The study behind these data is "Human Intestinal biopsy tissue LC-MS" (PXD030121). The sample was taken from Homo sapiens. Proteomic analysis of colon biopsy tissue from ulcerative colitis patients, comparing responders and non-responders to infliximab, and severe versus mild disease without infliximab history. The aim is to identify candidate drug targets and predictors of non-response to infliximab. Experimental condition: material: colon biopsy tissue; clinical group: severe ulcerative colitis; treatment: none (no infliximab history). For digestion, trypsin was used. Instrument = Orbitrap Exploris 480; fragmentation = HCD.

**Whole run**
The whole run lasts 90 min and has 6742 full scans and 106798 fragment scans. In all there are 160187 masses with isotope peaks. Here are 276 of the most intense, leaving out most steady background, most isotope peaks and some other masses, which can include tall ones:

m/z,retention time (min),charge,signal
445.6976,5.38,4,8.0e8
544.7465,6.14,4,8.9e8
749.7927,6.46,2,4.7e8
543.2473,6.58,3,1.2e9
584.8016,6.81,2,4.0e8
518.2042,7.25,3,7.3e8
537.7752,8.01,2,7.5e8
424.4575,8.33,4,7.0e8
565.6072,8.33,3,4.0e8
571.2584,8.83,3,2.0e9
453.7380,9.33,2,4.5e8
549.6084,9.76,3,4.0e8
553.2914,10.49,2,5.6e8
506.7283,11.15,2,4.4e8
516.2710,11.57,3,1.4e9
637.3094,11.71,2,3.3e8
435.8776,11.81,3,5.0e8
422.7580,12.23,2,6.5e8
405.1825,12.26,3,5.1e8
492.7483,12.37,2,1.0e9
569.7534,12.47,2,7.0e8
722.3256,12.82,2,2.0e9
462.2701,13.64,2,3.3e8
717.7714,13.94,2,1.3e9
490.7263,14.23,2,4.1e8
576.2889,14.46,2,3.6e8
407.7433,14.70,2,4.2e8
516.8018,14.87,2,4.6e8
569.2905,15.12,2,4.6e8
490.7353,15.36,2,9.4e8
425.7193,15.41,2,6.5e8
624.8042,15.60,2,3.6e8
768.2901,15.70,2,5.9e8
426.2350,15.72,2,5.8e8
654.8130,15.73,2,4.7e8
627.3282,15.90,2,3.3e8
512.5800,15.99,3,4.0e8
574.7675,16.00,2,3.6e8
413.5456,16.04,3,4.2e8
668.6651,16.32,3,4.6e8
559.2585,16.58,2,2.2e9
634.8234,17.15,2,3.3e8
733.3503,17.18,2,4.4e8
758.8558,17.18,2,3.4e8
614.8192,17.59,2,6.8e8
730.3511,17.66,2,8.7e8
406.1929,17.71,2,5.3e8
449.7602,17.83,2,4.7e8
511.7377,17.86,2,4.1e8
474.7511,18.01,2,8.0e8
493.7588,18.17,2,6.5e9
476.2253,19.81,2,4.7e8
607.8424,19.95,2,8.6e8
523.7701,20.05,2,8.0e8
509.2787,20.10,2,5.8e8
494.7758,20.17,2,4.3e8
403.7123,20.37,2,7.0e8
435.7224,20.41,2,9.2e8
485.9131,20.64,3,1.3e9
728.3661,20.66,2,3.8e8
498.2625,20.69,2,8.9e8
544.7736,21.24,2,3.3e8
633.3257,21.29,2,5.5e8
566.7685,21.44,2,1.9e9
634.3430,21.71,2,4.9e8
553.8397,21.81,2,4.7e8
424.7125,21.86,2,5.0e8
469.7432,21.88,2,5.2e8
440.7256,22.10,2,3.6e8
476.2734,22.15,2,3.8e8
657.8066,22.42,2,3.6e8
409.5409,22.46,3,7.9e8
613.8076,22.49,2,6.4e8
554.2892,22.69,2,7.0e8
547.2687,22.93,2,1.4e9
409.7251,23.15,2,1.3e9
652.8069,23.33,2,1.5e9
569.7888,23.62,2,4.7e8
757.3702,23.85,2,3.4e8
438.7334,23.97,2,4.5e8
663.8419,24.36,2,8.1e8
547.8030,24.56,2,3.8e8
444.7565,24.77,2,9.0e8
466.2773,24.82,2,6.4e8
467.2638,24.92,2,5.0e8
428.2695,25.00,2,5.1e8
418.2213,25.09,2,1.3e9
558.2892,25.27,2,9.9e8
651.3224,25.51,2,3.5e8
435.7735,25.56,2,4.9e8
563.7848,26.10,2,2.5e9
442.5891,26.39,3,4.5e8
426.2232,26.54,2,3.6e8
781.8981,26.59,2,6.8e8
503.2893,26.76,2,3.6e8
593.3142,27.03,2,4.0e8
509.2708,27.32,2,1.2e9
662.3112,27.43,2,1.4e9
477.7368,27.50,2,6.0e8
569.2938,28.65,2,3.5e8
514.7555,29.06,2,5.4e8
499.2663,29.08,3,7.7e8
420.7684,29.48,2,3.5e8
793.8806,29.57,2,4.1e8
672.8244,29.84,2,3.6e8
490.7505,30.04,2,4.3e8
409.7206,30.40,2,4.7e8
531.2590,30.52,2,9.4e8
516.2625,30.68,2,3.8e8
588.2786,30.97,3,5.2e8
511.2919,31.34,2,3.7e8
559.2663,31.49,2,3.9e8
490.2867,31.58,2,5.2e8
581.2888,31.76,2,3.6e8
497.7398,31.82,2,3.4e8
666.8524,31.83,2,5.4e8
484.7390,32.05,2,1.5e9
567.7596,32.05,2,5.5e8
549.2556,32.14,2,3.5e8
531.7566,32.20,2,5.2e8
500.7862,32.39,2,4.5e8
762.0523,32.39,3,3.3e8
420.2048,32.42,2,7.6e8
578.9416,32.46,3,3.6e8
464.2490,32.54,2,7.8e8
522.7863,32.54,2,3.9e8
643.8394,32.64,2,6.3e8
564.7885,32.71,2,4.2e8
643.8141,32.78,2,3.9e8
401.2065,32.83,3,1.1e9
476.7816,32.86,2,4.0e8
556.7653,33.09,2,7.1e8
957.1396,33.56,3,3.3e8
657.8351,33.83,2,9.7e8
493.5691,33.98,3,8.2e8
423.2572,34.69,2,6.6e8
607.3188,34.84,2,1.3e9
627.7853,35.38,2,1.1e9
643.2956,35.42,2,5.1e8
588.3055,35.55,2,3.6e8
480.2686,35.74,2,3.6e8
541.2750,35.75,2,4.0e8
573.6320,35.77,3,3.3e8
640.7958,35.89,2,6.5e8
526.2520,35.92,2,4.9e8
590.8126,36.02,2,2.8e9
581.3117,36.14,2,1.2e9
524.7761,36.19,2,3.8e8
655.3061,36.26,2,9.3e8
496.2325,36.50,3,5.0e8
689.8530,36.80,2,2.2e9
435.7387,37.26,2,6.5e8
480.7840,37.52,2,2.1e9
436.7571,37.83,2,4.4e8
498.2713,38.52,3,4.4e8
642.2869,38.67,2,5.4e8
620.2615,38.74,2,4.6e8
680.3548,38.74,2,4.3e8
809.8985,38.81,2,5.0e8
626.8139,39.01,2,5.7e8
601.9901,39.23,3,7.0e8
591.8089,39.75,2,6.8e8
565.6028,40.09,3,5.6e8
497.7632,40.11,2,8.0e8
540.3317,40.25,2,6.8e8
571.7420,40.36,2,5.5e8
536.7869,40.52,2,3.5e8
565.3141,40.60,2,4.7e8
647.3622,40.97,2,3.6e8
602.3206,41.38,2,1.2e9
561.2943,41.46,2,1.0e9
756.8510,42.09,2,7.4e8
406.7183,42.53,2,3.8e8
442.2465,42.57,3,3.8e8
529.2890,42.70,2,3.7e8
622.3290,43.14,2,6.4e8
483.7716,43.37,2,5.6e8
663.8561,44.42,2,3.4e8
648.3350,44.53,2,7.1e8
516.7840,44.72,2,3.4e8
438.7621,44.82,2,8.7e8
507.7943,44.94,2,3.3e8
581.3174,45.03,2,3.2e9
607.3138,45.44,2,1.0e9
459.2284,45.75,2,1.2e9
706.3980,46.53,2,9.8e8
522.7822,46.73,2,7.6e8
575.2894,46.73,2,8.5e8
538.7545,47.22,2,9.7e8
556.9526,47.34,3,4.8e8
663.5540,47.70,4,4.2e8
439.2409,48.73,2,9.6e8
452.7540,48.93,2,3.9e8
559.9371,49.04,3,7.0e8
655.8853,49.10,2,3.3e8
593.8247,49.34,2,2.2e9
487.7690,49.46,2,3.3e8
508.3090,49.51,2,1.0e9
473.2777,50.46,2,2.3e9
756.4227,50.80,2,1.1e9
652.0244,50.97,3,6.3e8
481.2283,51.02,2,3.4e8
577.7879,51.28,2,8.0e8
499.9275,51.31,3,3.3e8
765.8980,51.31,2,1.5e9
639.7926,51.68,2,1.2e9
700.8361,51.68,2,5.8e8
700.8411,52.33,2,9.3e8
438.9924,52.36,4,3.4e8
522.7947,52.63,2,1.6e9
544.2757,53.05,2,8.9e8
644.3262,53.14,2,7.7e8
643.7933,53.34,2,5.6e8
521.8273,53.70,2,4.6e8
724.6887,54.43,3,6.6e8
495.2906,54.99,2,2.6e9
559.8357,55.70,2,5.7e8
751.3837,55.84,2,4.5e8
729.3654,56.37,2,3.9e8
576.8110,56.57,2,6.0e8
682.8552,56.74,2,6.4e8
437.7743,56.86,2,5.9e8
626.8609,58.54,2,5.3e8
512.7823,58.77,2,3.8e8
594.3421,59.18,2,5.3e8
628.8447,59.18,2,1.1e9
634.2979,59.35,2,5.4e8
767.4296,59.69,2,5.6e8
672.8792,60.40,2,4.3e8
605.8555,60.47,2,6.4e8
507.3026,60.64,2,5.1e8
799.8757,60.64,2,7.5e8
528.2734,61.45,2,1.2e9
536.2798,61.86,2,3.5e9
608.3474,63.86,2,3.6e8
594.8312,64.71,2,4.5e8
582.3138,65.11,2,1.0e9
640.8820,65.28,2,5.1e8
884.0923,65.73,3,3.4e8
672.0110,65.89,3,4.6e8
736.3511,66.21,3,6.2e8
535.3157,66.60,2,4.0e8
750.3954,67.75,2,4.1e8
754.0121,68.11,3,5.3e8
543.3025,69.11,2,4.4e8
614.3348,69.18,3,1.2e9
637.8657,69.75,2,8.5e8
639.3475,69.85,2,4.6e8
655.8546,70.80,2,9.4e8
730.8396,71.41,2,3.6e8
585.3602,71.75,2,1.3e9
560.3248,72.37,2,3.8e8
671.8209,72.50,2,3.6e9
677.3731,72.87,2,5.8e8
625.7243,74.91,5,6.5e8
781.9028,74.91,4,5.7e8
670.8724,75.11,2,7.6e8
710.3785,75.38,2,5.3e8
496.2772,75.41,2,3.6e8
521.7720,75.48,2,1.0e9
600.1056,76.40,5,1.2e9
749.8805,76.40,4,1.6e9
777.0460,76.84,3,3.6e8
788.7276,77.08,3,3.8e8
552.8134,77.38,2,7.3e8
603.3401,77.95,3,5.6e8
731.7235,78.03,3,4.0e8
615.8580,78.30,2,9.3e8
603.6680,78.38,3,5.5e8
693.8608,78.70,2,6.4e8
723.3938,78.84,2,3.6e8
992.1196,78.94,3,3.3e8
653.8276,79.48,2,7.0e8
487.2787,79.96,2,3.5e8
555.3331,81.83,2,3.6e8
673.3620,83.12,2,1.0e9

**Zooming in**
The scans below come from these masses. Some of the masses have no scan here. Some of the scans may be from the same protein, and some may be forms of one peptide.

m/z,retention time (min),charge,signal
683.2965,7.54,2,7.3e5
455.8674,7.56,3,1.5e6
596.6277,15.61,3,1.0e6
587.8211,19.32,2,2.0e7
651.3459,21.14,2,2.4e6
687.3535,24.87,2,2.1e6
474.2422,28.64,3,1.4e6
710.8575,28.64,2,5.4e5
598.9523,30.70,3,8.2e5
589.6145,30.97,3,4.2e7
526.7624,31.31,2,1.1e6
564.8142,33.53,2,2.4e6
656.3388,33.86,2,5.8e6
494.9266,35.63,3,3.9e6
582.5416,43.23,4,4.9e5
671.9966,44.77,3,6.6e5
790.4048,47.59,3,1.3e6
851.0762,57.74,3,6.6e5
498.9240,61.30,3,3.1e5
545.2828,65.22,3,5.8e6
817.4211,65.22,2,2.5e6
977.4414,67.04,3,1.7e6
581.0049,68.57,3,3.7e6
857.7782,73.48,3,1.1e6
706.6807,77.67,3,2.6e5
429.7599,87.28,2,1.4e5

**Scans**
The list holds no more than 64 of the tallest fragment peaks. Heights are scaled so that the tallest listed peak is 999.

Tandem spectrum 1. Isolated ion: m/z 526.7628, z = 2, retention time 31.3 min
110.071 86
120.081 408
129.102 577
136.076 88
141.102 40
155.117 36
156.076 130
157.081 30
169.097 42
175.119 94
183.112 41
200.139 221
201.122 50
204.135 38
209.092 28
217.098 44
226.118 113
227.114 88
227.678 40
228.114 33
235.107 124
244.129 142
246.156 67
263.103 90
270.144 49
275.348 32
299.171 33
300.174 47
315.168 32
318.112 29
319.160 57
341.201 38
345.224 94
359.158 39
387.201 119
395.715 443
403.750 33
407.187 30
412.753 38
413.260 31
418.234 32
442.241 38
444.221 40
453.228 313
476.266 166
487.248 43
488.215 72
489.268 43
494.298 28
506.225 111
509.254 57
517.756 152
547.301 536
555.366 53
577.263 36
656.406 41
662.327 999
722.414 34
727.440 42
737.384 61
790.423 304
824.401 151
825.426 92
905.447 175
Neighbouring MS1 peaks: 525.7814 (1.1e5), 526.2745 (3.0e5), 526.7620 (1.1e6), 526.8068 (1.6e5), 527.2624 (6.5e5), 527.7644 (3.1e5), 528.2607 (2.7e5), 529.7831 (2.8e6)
Top candidate: FDKDAMVAR
Assignment confidence: 99%
Assignments:
y6: 662.33
y5: 547.30
y7(2+): 395.72
F immonium: 120.08
y8(2+): 453.23
y7: 790.42
y8: 905.45
y4: 476.27
precursor-18(2+): 517.76
int. DK: 244.13
a2: 235.11
y7-17(2+): 387.20
b4: 506.23
y1: 175.12
y3: 345.22
b2: 263.10
b4-18: 488.22
y2: 246.16
y8-18(2+): 444.22
int. DKD: 359.16
b5: 577.26
int. KDA: 315.17
int. DAM: 318.11

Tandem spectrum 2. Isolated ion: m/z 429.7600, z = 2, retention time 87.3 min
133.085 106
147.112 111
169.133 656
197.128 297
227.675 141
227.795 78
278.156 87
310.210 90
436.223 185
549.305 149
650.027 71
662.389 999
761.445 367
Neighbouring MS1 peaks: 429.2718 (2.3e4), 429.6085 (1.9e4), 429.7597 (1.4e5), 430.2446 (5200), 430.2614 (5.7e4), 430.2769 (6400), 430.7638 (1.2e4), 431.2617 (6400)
Top candidate: PVLISAMK
Assignment confidence: 99%
Assignments:
y6: 662.39
a2: 169.13
y7: 761.45
b2: 197.13
y4: 436.22
y5: 549.31
y1: 147.11
b3: 310.21
y2: 278.16

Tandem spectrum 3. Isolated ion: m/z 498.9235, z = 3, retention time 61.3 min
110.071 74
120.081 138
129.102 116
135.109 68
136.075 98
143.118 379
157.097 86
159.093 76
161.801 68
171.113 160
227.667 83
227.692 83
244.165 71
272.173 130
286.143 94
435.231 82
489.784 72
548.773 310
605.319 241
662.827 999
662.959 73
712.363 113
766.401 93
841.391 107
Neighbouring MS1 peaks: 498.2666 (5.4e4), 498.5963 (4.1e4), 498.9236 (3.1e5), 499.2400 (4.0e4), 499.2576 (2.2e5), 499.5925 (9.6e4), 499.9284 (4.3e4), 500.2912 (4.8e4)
Top candidate: AVDIPGLEAATPYR with a sodium ion in place of a proton (+21.982 Da); the site is not settled
Assignment confidence: 40%
Assignments:
y12(2+): 662.83
a2: 143.12
y10(2+): 548.77
y11(2+): 605.32
b2: 171.11
y13(2+): 712.36
Y immonium: 136.08
b3: 286.14
y3: 435.23

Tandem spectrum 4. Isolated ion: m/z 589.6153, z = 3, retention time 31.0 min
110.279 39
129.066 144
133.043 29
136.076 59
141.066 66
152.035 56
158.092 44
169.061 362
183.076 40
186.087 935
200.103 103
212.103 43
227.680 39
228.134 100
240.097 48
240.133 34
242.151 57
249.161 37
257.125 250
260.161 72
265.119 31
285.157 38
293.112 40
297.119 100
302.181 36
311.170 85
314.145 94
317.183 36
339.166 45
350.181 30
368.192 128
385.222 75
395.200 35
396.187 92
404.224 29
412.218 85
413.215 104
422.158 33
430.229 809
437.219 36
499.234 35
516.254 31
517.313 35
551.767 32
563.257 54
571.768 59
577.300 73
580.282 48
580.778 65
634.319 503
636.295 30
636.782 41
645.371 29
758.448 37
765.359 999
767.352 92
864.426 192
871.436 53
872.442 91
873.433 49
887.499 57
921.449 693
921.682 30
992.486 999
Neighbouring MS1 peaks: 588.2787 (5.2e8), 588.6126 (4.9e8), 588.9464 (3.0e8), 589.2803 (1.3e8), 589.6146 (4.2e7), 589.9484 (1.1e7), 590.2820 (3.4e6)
Top candidate: QQAAPDADLSQEPHLF
Assignment confidence: 60%
Assignments:
b2: 257.13
b2-17: 240.10
y11(2+): 636.30

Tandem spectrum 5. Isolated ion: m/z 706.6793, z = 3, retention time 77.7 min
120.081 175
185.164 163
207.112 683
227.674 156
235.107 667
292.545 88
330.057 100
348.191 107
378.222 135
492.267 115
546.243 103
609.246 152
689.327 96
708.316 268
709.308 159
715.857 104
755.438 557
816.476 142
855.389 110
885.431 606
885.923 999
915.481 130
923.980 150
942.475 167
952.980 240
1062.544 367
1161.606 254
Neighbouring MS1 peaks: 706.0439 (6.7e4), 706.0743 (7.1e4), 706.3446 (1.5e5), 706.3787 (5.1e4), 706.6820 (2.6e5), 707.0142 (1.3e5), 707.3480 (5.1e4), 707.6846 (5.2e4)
Top candidate: SFIPDQHMVFC(cam)PEQLLR isolated at M+1
Assignment confidence: 50%
Runners-up: SFIPDQ(deam)HMVFC(cam)PEQLLR (30%)
Assignments for the first candidate:
a2: 207.11
b2: 235.11
y14(2+): 885.43
y6: 755.44
y8: 1062.54
int. PDQHMV: 708.32
y9: 1161.61
F immonium: 120.08
int. PDQHM: 609.25
y6(2+): 378.22
y7: 915.48
b3: 348.19

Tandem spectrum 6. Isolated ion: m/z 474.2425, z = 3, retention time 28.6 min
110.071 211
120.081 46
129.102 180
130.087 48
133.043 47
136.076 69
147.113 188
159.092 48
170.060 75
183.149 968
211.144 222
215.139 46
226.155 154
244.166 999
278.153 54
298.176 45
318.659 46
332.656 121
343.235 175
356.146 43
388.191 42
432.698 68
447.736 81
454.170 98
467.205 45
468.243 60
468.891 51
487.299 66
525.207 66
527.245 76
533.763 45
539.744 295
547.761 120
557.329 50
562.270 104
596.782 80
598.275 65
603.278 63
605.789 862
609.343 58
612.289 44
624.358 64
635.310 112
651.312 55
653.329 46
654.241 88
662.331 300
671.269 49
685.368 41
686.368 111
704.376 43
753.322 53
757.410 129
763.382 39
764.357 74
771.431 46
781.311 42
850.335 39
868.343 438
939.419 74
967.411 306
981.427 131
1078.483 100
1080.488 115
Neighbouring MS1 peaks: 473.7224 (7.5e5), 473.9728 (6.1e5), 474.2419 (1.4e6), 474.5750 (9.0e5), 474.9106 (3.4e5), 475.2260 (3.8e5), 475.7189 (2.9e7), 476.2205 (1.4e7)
Top candidate: PISGGDHAEVDVPK
Assignment confidence: 99%
Assignments:
y2: 244.17
a2: 183.15
y12(2+): 605.79
y13(2+): 662.33
b11(2+): 539.74
b2: 211.14
H immonium: 110.07
y1: 147.11
y1-18: 129.10
y3: 343.24
y2-18: 226.16
y7: 757.41
b7(2+): 332.66
y6: 686.37
y11(2+): 562.27
b11: 1078.48
y8(2+): 447.74
y12-18(2+): 596.78
b6: 527.25
b9(2+): 432.70
y5: 557.33
y1-17: 130.09
y13-18(2+): 653.33
y10(2+): 533.76
b3: 298.18

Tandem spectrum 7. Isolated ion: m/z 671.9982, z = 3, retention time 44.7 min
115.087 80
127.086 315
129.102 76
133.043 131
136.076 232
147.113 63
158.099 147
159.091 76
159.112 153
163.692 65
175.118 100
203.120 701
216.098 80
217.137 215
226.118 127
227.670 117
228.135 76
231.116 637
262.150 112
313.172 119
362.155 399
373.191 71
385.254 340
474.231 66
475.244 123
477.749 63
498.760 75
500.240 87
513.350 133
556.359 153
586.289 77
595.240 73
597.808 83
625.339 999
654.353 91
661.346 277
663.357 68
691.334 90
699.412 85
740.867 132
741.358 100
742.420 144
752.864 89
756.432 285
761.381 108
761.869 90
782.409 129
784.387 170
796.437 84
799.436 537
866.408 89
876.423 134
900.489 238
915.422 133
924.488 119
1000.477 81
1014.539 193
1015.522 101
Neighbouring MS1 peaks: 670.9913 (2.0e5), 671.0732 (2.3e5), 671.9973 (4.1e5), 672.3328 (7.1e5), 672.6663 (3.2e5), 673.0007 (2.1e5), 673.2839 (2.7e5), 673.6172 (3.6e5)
Top candidate: MVMIQDGPQNTGADK(carb)PLR
Assignment confidence: 90%
Assignments:
a2: 203.12
b2: 231.12
y7: 799.44
b3: 362.16
y3: 385.25
y8: 900.49
y9: 1014.54
y4: 556.36
y6: 742.42
y7-17: 782.41
int. PQ: 226.12
b4: 475.24
y14-18(2+): 761.38
y1: 175.12
y5-17: 654.35
y14-17(2+): 761.87
b9: 1000.48
int. NT: 216.10
y9-18(2+): 498.76
int. MIQ: 373.19

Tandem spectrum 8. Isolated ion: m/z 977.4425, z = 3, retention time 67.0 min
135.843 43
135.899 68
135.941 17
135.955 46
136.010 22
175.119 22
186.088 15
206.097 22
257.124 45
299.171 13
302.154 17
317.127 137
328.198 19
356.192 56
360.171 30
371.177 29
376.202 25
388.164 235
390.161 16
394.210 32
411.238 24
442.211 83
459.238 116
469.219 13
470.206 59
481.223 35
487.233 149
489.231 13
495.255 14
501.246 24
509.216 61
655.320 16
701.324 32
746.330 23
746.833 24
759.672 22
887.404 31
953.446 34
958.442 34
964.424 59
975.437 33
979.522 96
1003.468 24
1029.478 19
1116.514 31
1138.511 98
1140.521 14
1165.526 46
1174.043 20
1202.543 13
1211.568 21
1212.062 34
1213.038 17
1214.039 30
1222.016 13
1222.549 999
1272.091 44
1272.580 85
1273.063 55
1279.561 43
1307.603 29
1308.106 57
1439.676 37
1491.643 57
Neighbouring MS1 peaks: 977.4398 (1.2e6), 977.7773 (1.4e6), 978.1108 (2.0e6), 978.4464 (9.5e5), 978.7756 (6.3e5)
Top candidate: no reliable match

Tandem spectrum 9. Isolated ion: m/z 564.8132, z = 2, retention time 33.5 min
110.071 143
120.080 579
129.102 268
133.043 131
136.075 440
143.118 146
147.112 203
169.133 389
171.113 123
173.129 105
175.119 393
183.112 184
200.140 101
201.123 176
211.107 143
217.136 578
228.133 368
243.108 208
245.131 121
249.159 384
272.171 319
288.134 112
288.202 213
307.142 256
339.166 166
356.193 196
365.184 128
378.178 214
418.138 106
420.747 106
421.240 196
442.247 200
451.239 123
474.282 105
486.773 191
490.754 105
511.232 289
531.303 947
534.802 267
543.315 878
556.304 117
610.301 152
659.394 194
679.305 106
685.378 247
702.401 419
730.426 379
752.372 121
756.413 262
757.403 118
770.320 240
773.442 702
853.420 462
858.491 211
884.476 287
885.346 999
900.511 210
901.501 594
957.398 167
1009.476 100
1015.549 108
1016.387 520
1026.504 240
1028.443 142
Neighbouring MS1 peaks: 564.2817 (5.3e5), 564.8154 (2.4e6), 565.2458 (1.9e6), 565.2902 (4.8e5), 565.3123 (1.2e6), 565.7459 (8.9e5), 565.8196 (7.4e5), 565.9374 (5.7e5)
Top candidate: LNQAK(carb)GWLR
Assignment confidence: 90%
Assignments:
y4: 531.30
y6: 773.44
y7: 901.50
y5: 702.40
y1: 175.12
b2: 228.13
y7-17: 884.48
y6-17: 756.41
y5-17: 685.38
y2: 288.20
b3: 356.19
b3-17: 339.17
b2-17: 211.11
precursor-17(2+): 556.30
y8: 1015.55
y3: 474.28
a2: 200.14

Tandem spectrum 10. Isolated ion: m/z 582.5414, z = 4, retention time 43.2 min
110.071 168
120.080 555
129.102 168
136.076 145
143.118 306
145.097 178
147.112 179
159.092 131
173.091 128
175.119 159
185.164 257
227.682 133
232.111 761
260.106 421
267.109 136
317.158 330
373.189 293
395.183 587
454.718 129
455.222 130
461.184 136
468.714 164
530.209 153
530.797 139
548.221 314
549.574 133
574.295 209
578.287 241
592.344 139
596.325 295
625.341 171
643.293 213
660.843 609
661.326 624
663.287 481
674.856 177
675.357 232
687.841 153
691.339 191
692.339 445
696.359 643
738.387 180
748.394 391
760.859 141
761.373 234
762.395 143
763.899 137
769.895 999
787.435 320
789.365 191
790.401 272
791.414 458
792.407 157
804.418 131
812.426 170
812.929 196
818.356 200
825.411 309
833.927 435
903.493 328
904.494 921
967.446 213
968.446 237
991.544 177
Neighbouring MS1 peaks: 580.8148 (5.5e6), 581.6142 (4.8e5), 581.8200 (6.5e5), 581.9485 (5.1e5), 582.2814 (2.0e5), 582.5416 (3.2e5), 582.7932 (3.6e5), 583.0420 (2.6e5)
Top candidate: GHEHSIQFAEMK(carb)LRPSNFR
Assignment confidence: 85%
Assignments:
y12(2+): 769.90
y11(2+): 696.36
y10(2+): 660.84
b7(2+): 395.18
F immonium: 120.08
y13(2+): 833.93
b5: 548.22
y13-17(2+): 825.41
y9(2+): 596.33
precursor-17(4+): 578.29
y12-17(2+): 761.37
b6-18: 643.29
b7: 789.37
H immonium: 110.07
b8(2+): 468.71
y1: 175.12
y11-17(2+): 687.84
b5-18: 530.21
y8(2+): 530.80
b4: 461.18

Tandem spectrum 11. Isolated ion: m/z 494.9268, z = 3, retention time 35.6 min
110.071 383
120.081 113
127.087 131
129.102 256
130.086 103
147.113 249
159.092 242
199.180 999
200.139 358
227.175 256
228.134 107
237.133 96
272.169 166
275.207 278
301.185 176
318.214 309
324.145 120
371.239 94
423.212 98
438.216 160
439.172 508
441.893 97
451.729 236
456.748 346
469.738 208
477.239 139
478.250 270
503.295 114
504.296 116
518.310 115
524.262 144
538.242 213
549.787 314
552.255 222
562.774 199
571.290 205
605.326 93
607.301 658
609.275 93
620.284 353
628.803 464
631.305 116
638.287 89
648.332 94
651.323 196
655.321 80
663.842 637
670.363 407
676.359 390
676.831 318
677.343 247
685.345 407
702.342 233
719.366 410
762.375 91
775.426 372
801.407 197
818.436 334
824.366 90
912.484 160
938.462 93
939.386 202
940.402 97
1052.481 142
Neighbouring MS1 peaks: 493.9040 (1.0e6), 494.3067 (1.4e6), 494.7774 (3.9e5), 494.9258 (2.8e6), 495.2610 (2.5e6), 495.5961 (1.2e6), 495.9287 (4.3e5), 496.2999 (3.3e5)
Top candidate: none found

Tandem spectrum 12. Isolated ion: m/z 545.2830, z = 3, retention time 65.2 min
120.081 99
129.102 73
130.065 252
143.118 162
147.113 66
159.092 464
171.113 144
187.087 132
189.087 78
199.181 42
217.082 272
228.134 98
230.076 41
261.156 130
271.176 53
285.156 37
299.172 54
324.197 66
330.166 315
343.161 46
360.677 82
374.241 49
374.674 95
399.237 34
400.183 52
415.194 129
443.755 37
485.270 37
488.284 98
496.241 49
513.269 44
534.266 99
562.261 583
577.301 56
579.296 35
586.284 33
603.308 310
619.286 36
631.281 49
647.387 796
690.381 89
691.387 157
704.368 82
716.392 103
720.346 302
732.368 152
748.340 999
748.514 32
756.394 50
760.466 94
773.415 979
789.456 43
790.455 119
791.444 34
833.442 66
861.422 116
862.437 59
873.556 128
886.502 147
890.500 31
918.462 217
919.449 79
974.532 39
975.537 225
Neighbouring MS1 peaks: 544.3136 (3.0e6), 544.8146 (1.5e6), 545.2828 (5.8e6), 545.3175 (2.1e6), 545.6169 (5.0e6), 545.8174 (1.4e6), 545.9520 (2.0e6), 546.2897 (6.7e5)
Top candidate: REEFWLGLDNLNK
Assignment confidence: 99%
Assignments:
b5: 748.34
y7: 773.42
b4: 562.26
W immonium: 159.09
y5: 603.31
a5: 720.35
b7: 918.46
int. LG-28: 143.12
y8: 886.50
int. LG: 171.11
y2: 261.16
b3: 415.19
b6: 861.42
y6: 716.39
F immonium: 120.08
a4: 534.27
y4: 488.28
int. NL: 228.13
b5(2+): 374.67
y1-18: 129.10
y1: 147.11
int. GLDN: 400.18
y7-17: 756.39
y3: 374.24
int. LDN: 343.16
int. DN: 230.08
y8(2+): 443.76
y5-17: 586.28

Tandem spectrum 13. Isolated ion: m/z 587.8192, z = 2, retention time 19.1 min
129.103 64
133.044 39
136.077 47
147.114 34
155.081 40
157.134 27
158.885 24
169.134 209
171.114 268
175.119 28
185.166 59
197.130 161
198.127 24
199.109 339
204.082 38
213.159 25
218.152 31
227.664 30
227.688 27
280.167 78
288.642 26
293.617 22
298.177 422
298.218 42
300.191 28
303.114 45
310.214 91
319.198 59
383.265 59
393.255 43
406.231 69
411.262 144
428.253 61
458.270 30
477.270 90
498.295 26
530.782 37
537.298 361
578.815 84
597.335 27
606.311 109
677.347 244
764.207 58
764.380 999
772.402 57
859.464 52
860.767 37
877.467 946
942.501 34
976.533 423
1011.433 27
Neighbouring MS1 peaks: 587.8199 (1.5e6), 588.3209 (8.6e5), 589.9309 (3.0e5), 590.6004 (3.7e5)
Top candidate: TPVLSAEASTAK
Assignment confidence: 99%
Assignments:
y8: 764.38
y9: 877.47
y10: 976.53
b3: 298.18
y11(2+): 537.30
b2: 199.11
a2: 171.11
y7: 677.35
int. PV-28: 169.13
int. PV: 197.13
b4: 411.26
y6: 606.31
int. PVL: 310.21
y5: 477.27
precursor-18(2+): 578.82
b3-18: 280.17
y4: 406.23
y1-18: 129.10
a4: 383.27
y3: 319.20
int. VL-28: 185.17
y9-18: 859.46
b4-18: 393.26
y1: 147.11
y2: 218.15
int. VLS: 300.19
b5: 498.30
int. VL: 213.16

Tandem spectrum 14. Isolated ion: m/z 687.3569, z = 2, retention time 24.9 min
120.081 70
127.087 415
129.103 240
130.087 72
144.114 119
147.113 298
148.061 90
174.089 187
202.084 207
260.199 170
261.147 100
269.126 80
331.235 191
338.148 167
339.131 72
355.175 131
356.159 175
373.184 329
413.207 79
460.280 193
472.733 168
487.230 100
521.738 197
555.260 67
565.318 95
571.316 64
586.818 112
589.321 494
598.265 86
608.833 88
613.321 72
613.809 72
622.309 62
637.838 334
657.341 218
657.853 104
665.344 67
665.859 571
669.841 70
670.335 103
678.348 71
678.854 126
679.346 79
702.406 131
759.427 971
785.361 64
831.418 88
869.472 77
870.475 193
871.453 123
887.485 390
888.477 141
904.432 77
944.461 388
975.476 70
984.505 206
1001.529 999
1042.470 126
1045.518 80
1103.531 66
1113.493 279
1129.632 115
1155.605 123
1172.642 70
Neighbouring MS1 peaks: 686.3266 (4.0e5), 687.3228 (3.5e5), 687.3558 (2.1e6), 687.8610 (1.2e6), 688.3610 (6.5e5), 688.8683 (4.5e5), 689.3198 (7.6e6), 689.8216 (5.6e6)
Top candidate: NSK(carb)NQGIEEALK
Assignment confidence: 90%
Assignments:
y9: 1001.53
y7: 759.43
y5: 589.32
y8: 887.49
b3: 373.18
y1: 147.11
y1-18: 129.10
b2: 202.08
y9-17: 984.51
y4: 460.28
y3: 331.24
a2: 174.09
b3-17: 356.16
y2: 260.20
b3-18: 355.18
y6: 702.41
y10-17: 1155.61
y10(2+): 586.82
b4: 487.23
b5-17: 598.27
y8-18: 869.47
y1-17: 130.09
precursor-18(2+): 678.35
y10: 1172.64
y5-18: 571.32

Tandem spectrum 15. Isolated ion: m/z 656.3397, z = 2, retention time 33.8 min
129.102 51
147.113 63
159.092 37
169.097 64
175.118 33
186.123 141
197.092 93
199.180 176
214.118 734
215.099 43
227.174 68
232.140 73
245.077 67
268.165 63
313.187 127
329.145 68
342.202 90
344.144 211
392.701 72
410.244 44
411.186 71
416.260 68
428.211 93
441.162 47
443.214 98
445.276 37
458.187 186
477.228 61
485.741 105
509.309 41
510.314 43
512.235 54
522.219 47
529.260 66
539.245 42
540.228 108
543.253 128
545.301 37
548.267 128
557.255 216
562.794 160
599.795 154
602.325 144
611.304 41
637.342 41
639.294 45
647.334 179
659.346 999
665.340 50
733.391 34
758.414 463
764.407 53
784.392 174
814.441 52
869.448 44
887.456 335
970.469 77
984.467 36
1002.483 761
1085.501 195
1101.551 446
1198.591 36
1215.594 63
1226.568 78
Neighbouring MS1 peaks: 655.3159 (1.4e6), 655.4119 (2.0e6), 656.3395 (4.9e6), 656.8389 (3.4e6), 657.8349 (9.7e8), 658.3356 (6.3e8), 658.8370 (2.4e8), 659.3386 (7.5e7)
Top candidate: ILDWHVANTDK
Assignment confidence: 99%
Assignments:
y9: 1085.50
y6: 647.33
a2: 199.18
y7: 784.39
y10(2+): 599.80
y5: 548.27
y9(2+): 543.25
y8(2+): 485.74
b3: 342.20
y8: 970.47
y7(2+): 392.70
b2: 227.17
y1: 147.11
y4: 477.23
b6: 764.41
y1-18: 129.10
b5: 665.34
a5: 637.34
W immonium: 159.09
y10: 1198.59

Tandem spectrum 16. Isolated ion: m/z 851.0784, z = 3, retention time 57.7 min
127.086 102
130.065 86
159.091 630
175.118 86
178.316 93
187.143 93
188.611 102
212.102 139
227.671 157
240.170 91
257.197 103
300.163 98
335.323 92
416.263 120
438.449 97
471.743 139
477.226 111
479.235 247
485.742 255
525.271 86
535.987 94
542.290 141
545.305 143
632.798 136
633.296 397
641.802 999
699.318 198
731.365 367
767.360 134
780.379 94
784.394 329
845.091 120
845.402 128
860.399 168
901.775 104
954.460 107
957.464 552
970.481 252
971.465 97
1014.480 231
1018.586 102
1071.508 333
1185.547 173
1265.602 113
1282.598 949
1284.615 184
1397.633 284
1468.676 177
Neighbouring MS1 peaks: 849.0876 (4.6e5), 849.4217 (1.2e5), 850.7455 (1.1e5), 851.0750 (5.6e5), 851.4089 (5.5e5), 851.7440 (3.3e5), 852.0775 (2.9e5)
Top candidate: K(carb)IDAAQNWLADPNGGPEGEEQIR
Assignment confidence: 55%
Runners-up: (carb)-KIDAAQNWLADPNGGPEGEEQIR (35%)
Assignments for the first candidate:
y12(2+): 641.80
y12: 1282.60
W immonium: 159.09
y8: 957.46
y12-17(2+): 633.30
y6: 731.37
y10: 1071.51
b7: 784.39
y13: 1397.63
b8(2+): 485.74
b8: 970.48
y8(2+): 479.24
y9: 1014.48
y13(2+): 699.32
y14: 1468.68
y11: 1185.55
y7: 860.40
y4: 545.31
b5: 542.29
int. PN: 212.10
y12-18(2+): 632.80
b7-17: 767.36
precursor-17(3+): 845.40
y3: 416.26
b8-17(2+): 477.23
a2: 257.20
y1: 175.12
b5-17: 525.27

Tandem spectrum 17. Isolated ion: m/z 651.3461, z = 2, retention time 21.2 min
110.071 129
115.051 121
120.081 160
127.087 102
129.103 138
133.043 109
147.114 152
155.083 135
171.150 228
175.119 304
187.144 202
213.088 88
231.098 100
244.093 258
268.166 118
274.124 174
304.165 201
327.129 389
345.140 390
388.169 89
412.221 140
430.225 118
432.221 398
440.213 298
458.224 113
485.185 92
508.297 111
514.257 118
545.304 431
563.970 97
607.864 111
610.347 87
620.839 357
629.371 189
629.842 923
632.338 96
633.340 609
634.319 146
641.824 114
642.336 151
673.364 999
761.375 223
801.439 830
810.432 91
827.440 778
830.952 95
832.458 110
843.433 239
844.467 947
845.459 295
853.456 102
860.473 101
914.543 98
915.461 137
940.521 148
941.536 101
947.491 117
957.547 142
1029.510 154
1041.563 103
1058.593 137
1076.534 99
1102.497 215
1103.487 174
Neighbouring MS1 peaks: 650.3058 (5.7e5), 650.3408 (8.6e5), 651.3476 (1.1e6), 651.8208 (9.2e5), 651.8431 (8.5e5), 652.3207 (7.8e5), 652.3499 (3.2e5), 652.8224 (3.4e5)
Top candidate: GGETIK(carb)QLQER
Assignment confidence: 90%
Assignments:
y5: 673.36
y6: 844.47
y6-17: 827.44
y4: 545.30
y3: 432.22
b4: 345.14
b4-18: 327.13
y1: 175.12
b5-18: 440.21
b3: 244.09
y2: 304.17
precursor-18(2+): 642.34
y7-17: 940.52
y7: 957.55
y8: 1058.59
b2: 115.05
b5: 458.22
y8-17: 1041.56
int. ET: 231.10
int. ET-18: 213.09

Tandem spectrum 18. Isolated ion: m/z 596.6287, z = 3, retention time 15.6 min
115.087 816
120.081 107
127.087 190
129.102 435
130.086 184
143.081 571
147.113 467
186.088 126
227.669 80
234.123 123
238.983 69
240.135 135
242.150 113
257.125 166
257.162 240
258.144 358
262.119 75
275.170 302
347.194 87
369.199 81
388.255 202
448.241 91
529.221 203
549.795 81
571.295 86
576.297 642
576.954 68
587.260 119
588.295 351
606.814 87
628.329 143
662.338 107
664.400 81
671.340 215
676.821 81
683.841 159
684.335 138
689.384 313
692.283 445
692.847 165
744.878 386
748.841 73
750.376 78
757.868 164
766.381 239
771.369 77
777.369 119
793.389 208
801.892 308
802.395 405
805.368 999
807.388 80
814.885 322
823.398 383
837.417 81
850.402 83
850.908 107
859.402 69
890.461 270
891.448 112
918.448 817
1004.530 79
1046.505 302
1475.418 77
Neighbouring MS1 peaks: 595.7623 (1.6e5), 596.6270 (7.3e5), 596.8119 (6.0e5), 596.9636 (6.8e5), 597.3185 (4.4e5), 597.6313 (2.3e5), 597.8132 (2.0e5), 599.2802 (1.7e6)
Top candidate: AANFENHSGK(carb)LGATAEK
Assignment confidence: 85%
Assignments:
a2: 115.09
y6: 576.30
b2: 143.08
y1: 147.11
y1-18: 129.10
y15(2+): 823.40
y2-18: 258.14
y15-17(2+): 814.89
y7: 689.38
y14(2+): 766.38
y1-17: 130.09
b3: 257.13
y13(2+): 692.85
y14-17(2+): 757.87
y13-18(2+): 683.84
y12(2+): 628.33
y13-17(2+): 684.34
int. AN: 186.09
int. NF-28: 234.12
int. LGA: 242.15
F immonium: 120.08
y16-17(2+) iso1: 850.91
y4: 448.24
y3: 347.19
y11(2+): 571.30
y16-17(2+): 850.40
y10: 1004.53
int. NF: 262.12

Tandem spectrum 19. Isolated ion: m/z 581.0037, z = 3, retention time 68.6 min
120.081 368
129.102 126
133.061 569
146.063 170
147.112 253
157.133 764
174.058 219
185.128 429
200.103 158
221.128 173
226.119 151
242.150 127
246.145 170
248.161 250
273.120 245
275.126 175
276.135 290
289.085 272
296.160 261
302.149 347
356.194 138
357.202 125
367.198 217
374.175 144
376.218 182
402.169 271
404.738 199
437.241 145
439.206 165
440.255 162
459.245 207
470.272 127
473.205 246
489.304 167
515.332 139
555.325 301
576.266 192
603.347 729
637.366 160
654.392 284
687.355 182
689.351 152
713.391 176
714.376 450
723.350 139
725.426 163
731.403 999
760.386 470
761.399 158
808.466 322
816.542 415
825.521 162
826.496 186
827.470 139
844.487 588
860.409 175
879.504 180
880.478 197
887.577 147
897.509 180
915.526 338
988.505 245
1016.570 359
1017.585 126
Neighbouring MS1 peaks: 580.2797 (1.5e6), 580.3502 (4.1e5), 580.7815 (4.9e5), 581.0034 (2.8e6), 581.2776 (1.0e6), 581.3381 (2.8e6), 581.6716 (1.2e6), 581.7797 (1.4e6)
Top candidate: ALAK(carb)QVATALQNLQTK
Assignment confidence: 85%
Assignments:
y6: 731.40
a2: 157.13
y5: 603.35
y7: 844.49
y6-17: 714.38
b2: 185.13
y9: 1016.57
y8: 915.53
b8-18: 808.47
b5: 555.33
b6: 654.39
y1: 147.11
y2: 248.16
b8-18(2+): 404.74
b9-17: 880.48
y3: 376.22
b9-18: 879.50
b9: 897.51
y6-18: 713.39
y4: 489.30
b7: 725.43
b9-18(2+): 440.26
b6-17: 637.37
y7-17: 827.47
int. LQN: 356.19
int. AK(carb)QV: 470.27
int. LQ: 242.15
y1-18: 129.10
y6-18(2+): 357.20

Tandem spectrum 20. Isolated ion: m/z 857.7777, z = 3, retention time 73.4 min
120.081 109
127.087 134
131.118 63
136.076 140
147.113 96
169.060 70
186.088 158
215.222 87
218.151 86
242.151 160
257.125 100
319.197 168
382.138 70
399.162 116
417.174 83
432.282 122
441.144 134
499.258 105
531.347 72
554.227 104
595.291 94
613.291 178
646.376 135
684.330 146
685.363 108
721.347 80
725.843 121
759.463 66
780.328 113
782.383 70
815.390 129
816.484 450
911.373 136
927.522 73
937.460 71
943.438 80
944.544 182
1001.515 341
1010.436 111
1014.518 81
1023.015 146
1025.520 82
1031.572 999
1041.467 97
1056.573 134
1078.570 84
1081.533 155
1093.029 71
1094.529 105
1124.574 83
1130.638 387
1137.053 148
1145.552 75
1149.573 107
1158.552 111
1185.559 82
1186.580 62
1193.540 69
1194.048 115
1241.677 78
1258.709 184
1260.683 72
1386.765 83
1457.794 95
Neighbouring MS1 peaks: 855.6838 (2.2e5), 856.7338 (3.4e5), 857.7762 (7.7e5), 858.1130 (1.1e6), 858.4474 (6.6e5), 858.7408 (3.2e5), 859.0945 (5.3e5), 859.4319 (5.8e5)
Top candidate: GQGSSPVAMQK(carb)AQQVSQGLDVLTAK
Assignment confidence: 90%
Assignments:
y10: 1031.57
y8: 816.48
y11: 1130.64
y12: 1258.71
y9: 944.54
b7: 613.29
y3: 319.20
b2: 186.09
b8: 684.33
y6: 646.38
y4: 432.28
b5-18: 399.16
y13-17(2+): 685.36
int. QQ: 257.13
y1: 147.11
y14: 1457.79
b7-18: 595.29
y2: 218.15
b5: 417.17
y13: 1386.77
b12: 1185.56
b10: 943.44
b14(2+): 721.35
y12-17: 1241.68
y9-17: 927.52
y5: 531.35
b2-17: 169.06
y7: 759.46

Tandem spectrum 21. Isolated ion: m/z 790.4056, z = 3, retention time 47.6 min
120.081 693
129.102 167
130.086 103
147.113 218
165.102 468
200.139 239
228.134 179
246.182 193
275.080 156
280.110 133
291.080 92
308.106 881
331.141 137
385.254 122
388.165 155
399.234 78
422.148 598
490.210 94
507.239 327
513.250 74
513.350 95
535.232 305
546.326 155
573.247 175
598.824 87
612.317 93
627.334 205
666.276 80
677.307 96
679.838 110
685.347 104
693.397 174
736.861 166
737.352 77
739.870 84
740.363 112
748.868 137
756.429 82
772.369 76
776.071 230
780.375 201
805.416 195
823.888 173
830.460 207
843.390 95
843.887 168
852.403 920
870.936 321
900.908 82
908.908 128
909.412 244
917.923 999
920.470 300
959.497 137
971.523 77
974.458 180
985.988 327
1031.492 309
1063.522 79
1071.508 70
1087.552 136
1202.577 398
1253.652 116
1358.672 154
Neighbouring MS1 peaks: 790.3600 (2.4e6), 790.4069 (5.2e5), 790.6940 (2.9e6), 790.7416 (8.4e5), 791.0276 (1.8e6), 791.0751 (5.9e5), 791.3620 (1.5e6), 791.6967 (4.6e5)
Top candidate: AGVK(carb)MVMIQDGPQNTGADKPLR
Assignment confidence: 90%
Assignments:
y18(2+): 985.99
y16(2+): 870.94
y17(2+): 920.47
a3: 200.14
y12(2+): 627.33
y15(2+): 805.42
b3: 228.13
y14(2+): 748.87
y3: 385.25
y12: 1253.65
y14-17(2+): 740.36
y4: 513.35
b6-17: 612.32
y11(2+): 598.82
y14-18(2+): 739.87
y7: 756.43
b4: 399.23
y9: 971.52
b5-17: 513.25

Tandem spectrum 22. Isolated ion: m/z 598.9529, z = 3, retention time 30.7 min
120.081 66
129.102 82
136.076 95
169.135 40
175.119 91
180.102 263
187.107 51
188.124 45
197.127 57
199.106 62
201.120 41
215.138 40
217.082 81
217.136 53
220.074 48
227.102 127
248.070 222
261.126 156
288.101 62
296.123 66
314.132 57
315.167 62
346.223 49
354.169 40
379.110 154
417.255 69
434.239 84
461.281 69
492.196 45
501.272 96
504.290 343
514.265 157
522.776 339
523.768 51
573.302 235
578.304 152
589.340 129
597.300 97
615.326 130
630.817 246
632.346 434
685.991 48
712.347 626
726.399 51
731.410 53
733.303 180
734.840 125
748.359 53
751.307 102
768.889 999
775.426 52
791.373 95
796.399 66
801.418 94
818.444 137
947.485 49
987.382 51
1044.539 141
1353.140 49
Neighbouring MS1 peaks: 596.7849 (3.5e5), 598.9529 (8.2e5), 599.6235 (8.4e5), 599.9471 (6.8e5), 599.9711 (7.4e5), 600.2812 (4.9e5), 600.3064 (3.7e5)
Top candidate: SC(cam)MLTGTPESVQSAK(carb)R
Assignment confidence: 90%
Assignments:
y5: 632.35
y4: 504.29
y9(2+): 522.78
y10(2+): 573.30
b2: 248.07
b7-18: 733.30
y9-17(2+): 514.27
b3: 379.11
y9: 1044.54
y7: 818.44
y5-17: 615.33
b7: 751.31
y7-17: 801.42
y1: 175.12
y3: 417.26
int. PES-18: 296.12
int. SVQ: 315.17
int. PES: 314.13
y6: 731.41
y8: 947.49
y2: 346.22
a2: 220.07
b4: 492.20

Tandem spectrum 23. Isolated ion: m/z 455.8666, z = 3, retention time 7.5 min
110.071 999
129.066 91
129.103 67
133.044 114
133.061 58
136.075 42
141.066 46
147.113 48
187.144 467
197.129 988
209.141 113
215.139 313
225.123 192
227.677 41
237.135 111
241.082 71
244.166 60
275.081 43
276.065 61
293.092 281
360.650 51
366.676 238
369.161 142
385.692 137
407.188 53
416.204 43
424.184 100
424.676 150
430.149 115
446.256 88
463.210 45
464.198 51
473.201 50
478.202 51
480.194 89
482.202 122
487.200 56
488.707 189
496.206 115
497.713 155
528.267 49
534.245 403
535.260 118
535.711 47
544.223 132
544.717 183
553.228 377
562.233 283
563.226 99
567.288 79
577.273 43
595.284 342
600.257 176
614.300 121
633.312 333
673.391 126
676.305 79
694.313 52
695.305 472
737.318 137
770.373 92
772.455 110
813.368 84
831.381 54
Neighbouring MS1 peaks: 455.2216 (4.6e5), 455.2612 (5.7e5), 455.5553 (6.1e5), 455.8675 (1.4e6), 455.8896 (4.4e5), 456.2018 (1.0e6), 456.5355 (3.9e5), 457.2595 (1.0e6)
Top candidate: ELEEQHGIHC(cam)N
Assignment confidence: 99%
Assignments:
H immonium: 110.07
y9-18(2+): 553.23
a2: 215.14
y9(2+): 562.23
y2: 293.09
b2-18: 225.12
y8-18(2+): 488.71
y5: 600.26
y8(2+): 497.71
y7-17(2+): 424.68
y6(2+): 369.16
y6: 737.32
y3: 430.15
C(cam) immonium: 133.04
y2-17: 276.07
y1: 133.06
y6-17(2+): 360.65
y2-18: 275.08

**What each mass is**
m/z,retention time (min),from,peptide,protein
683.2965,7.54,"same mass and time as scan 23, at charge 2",ELEEQHGIHC(cam)N,TALDO1
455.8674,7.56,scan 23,ELEEQHGIHC(cam)N,TALDO1
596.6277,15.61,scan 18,AANFENHSGK(carb)LGATAEK,VCL
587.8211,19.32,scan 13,TPVLSAEASTAK,TNC
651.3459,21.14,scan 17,GGETIK(carb)QLQER,FUBP1 (or a close relative)
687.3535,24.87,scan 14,NSK(carb)NQGIEEALK,VCL
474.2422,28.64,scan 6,PISGGDHAEVDVPK,TNC
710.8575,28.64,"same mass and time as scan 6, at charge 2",PISGGDHAEVDVPK,TNC
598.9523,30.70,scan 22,SC(cam)MLTGTPESVQSAK(carb)R,FUBP1
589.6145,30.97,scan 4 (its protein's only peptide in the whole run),QQAAPDADLSQEPHLF (uncertain),"FANCA, if the peptide is right (rests on one peptide)"
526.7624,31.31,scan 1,FDKDAMVAR,TALDO1
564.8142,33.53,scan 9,LNQAK(carb)GWLR,VCL
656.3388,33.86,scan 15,ILDWHVANTDK,TALDO1
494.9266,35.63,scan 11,not assigned,-
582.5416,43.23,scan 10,GHEHSIQFAEMK(carb)LRPSNFR,TNC
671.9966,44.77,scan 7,MVMIQDGPQNTGADK(carb)PLR,FUBP1
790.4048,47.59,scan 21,AGVK(carb)MVMIQDGPQNTGADKPLR,FUBP1
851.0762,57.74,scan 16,K(carb)IDAAQNWLADPNGGPEGEEQIR (site uncertain),VCL
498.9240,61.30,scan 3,AVDIPGLEAATPYR with a sodium ion in place of a proton (+21.982 Da) (unlocalised) (only a guess),"TNC, if the peptide is right"
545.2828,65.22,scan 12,REEFWLGLDNLNK,TNC
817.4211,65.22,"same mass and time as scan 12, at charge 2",REEFWLGLDNLNK,TNC
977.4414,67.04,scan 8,not assigned,-
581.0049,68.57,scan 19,ALAK(carb)QVATALQNLQTK,VCL
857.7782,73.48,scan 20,GQGSSPVAMQK(carb)AQQVSQGLDVLTAK,VCL
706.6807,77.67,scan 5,SFIPDQHMVFC(cam)PEQLLR isolated at M+1 (uncertain),ATG9A
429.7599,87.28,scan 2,PVLISAMK,VCL

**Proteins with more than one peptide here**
- Scans 1, 15 and 23: 3 peptides of Transaldolase (TALDO1, P37837). These scans cover residues 113-121, 155-165 and 193-203 of its 337 residues.
- Scans 2, 9, 14, 16, 18, 19 and 20: 7 peptides of Vinculin (VCL, P18206). These scans cover residues 203-210, 217-228, 277-285, 342-366, 387-409, 461-476 and 630-646 of its 1134 residues.
- Scans 6, 10, 12 and 13: 4 peptides of Tenascin (TNC, P24821). These scans cover residues 929-942, 1426-1437, 2051-2063 and 2174-2192 of its 2201 residues. Scan 3 may belong here too.
- Scans 7, 17, 21 and 22: 4 peptides of Far upstream element-binding protein 1 (FUBP1, Q96AE4). These scans cover residues 147-162 and 204-236 of its 644 residues. 1 of the peptides could also come from a close relative.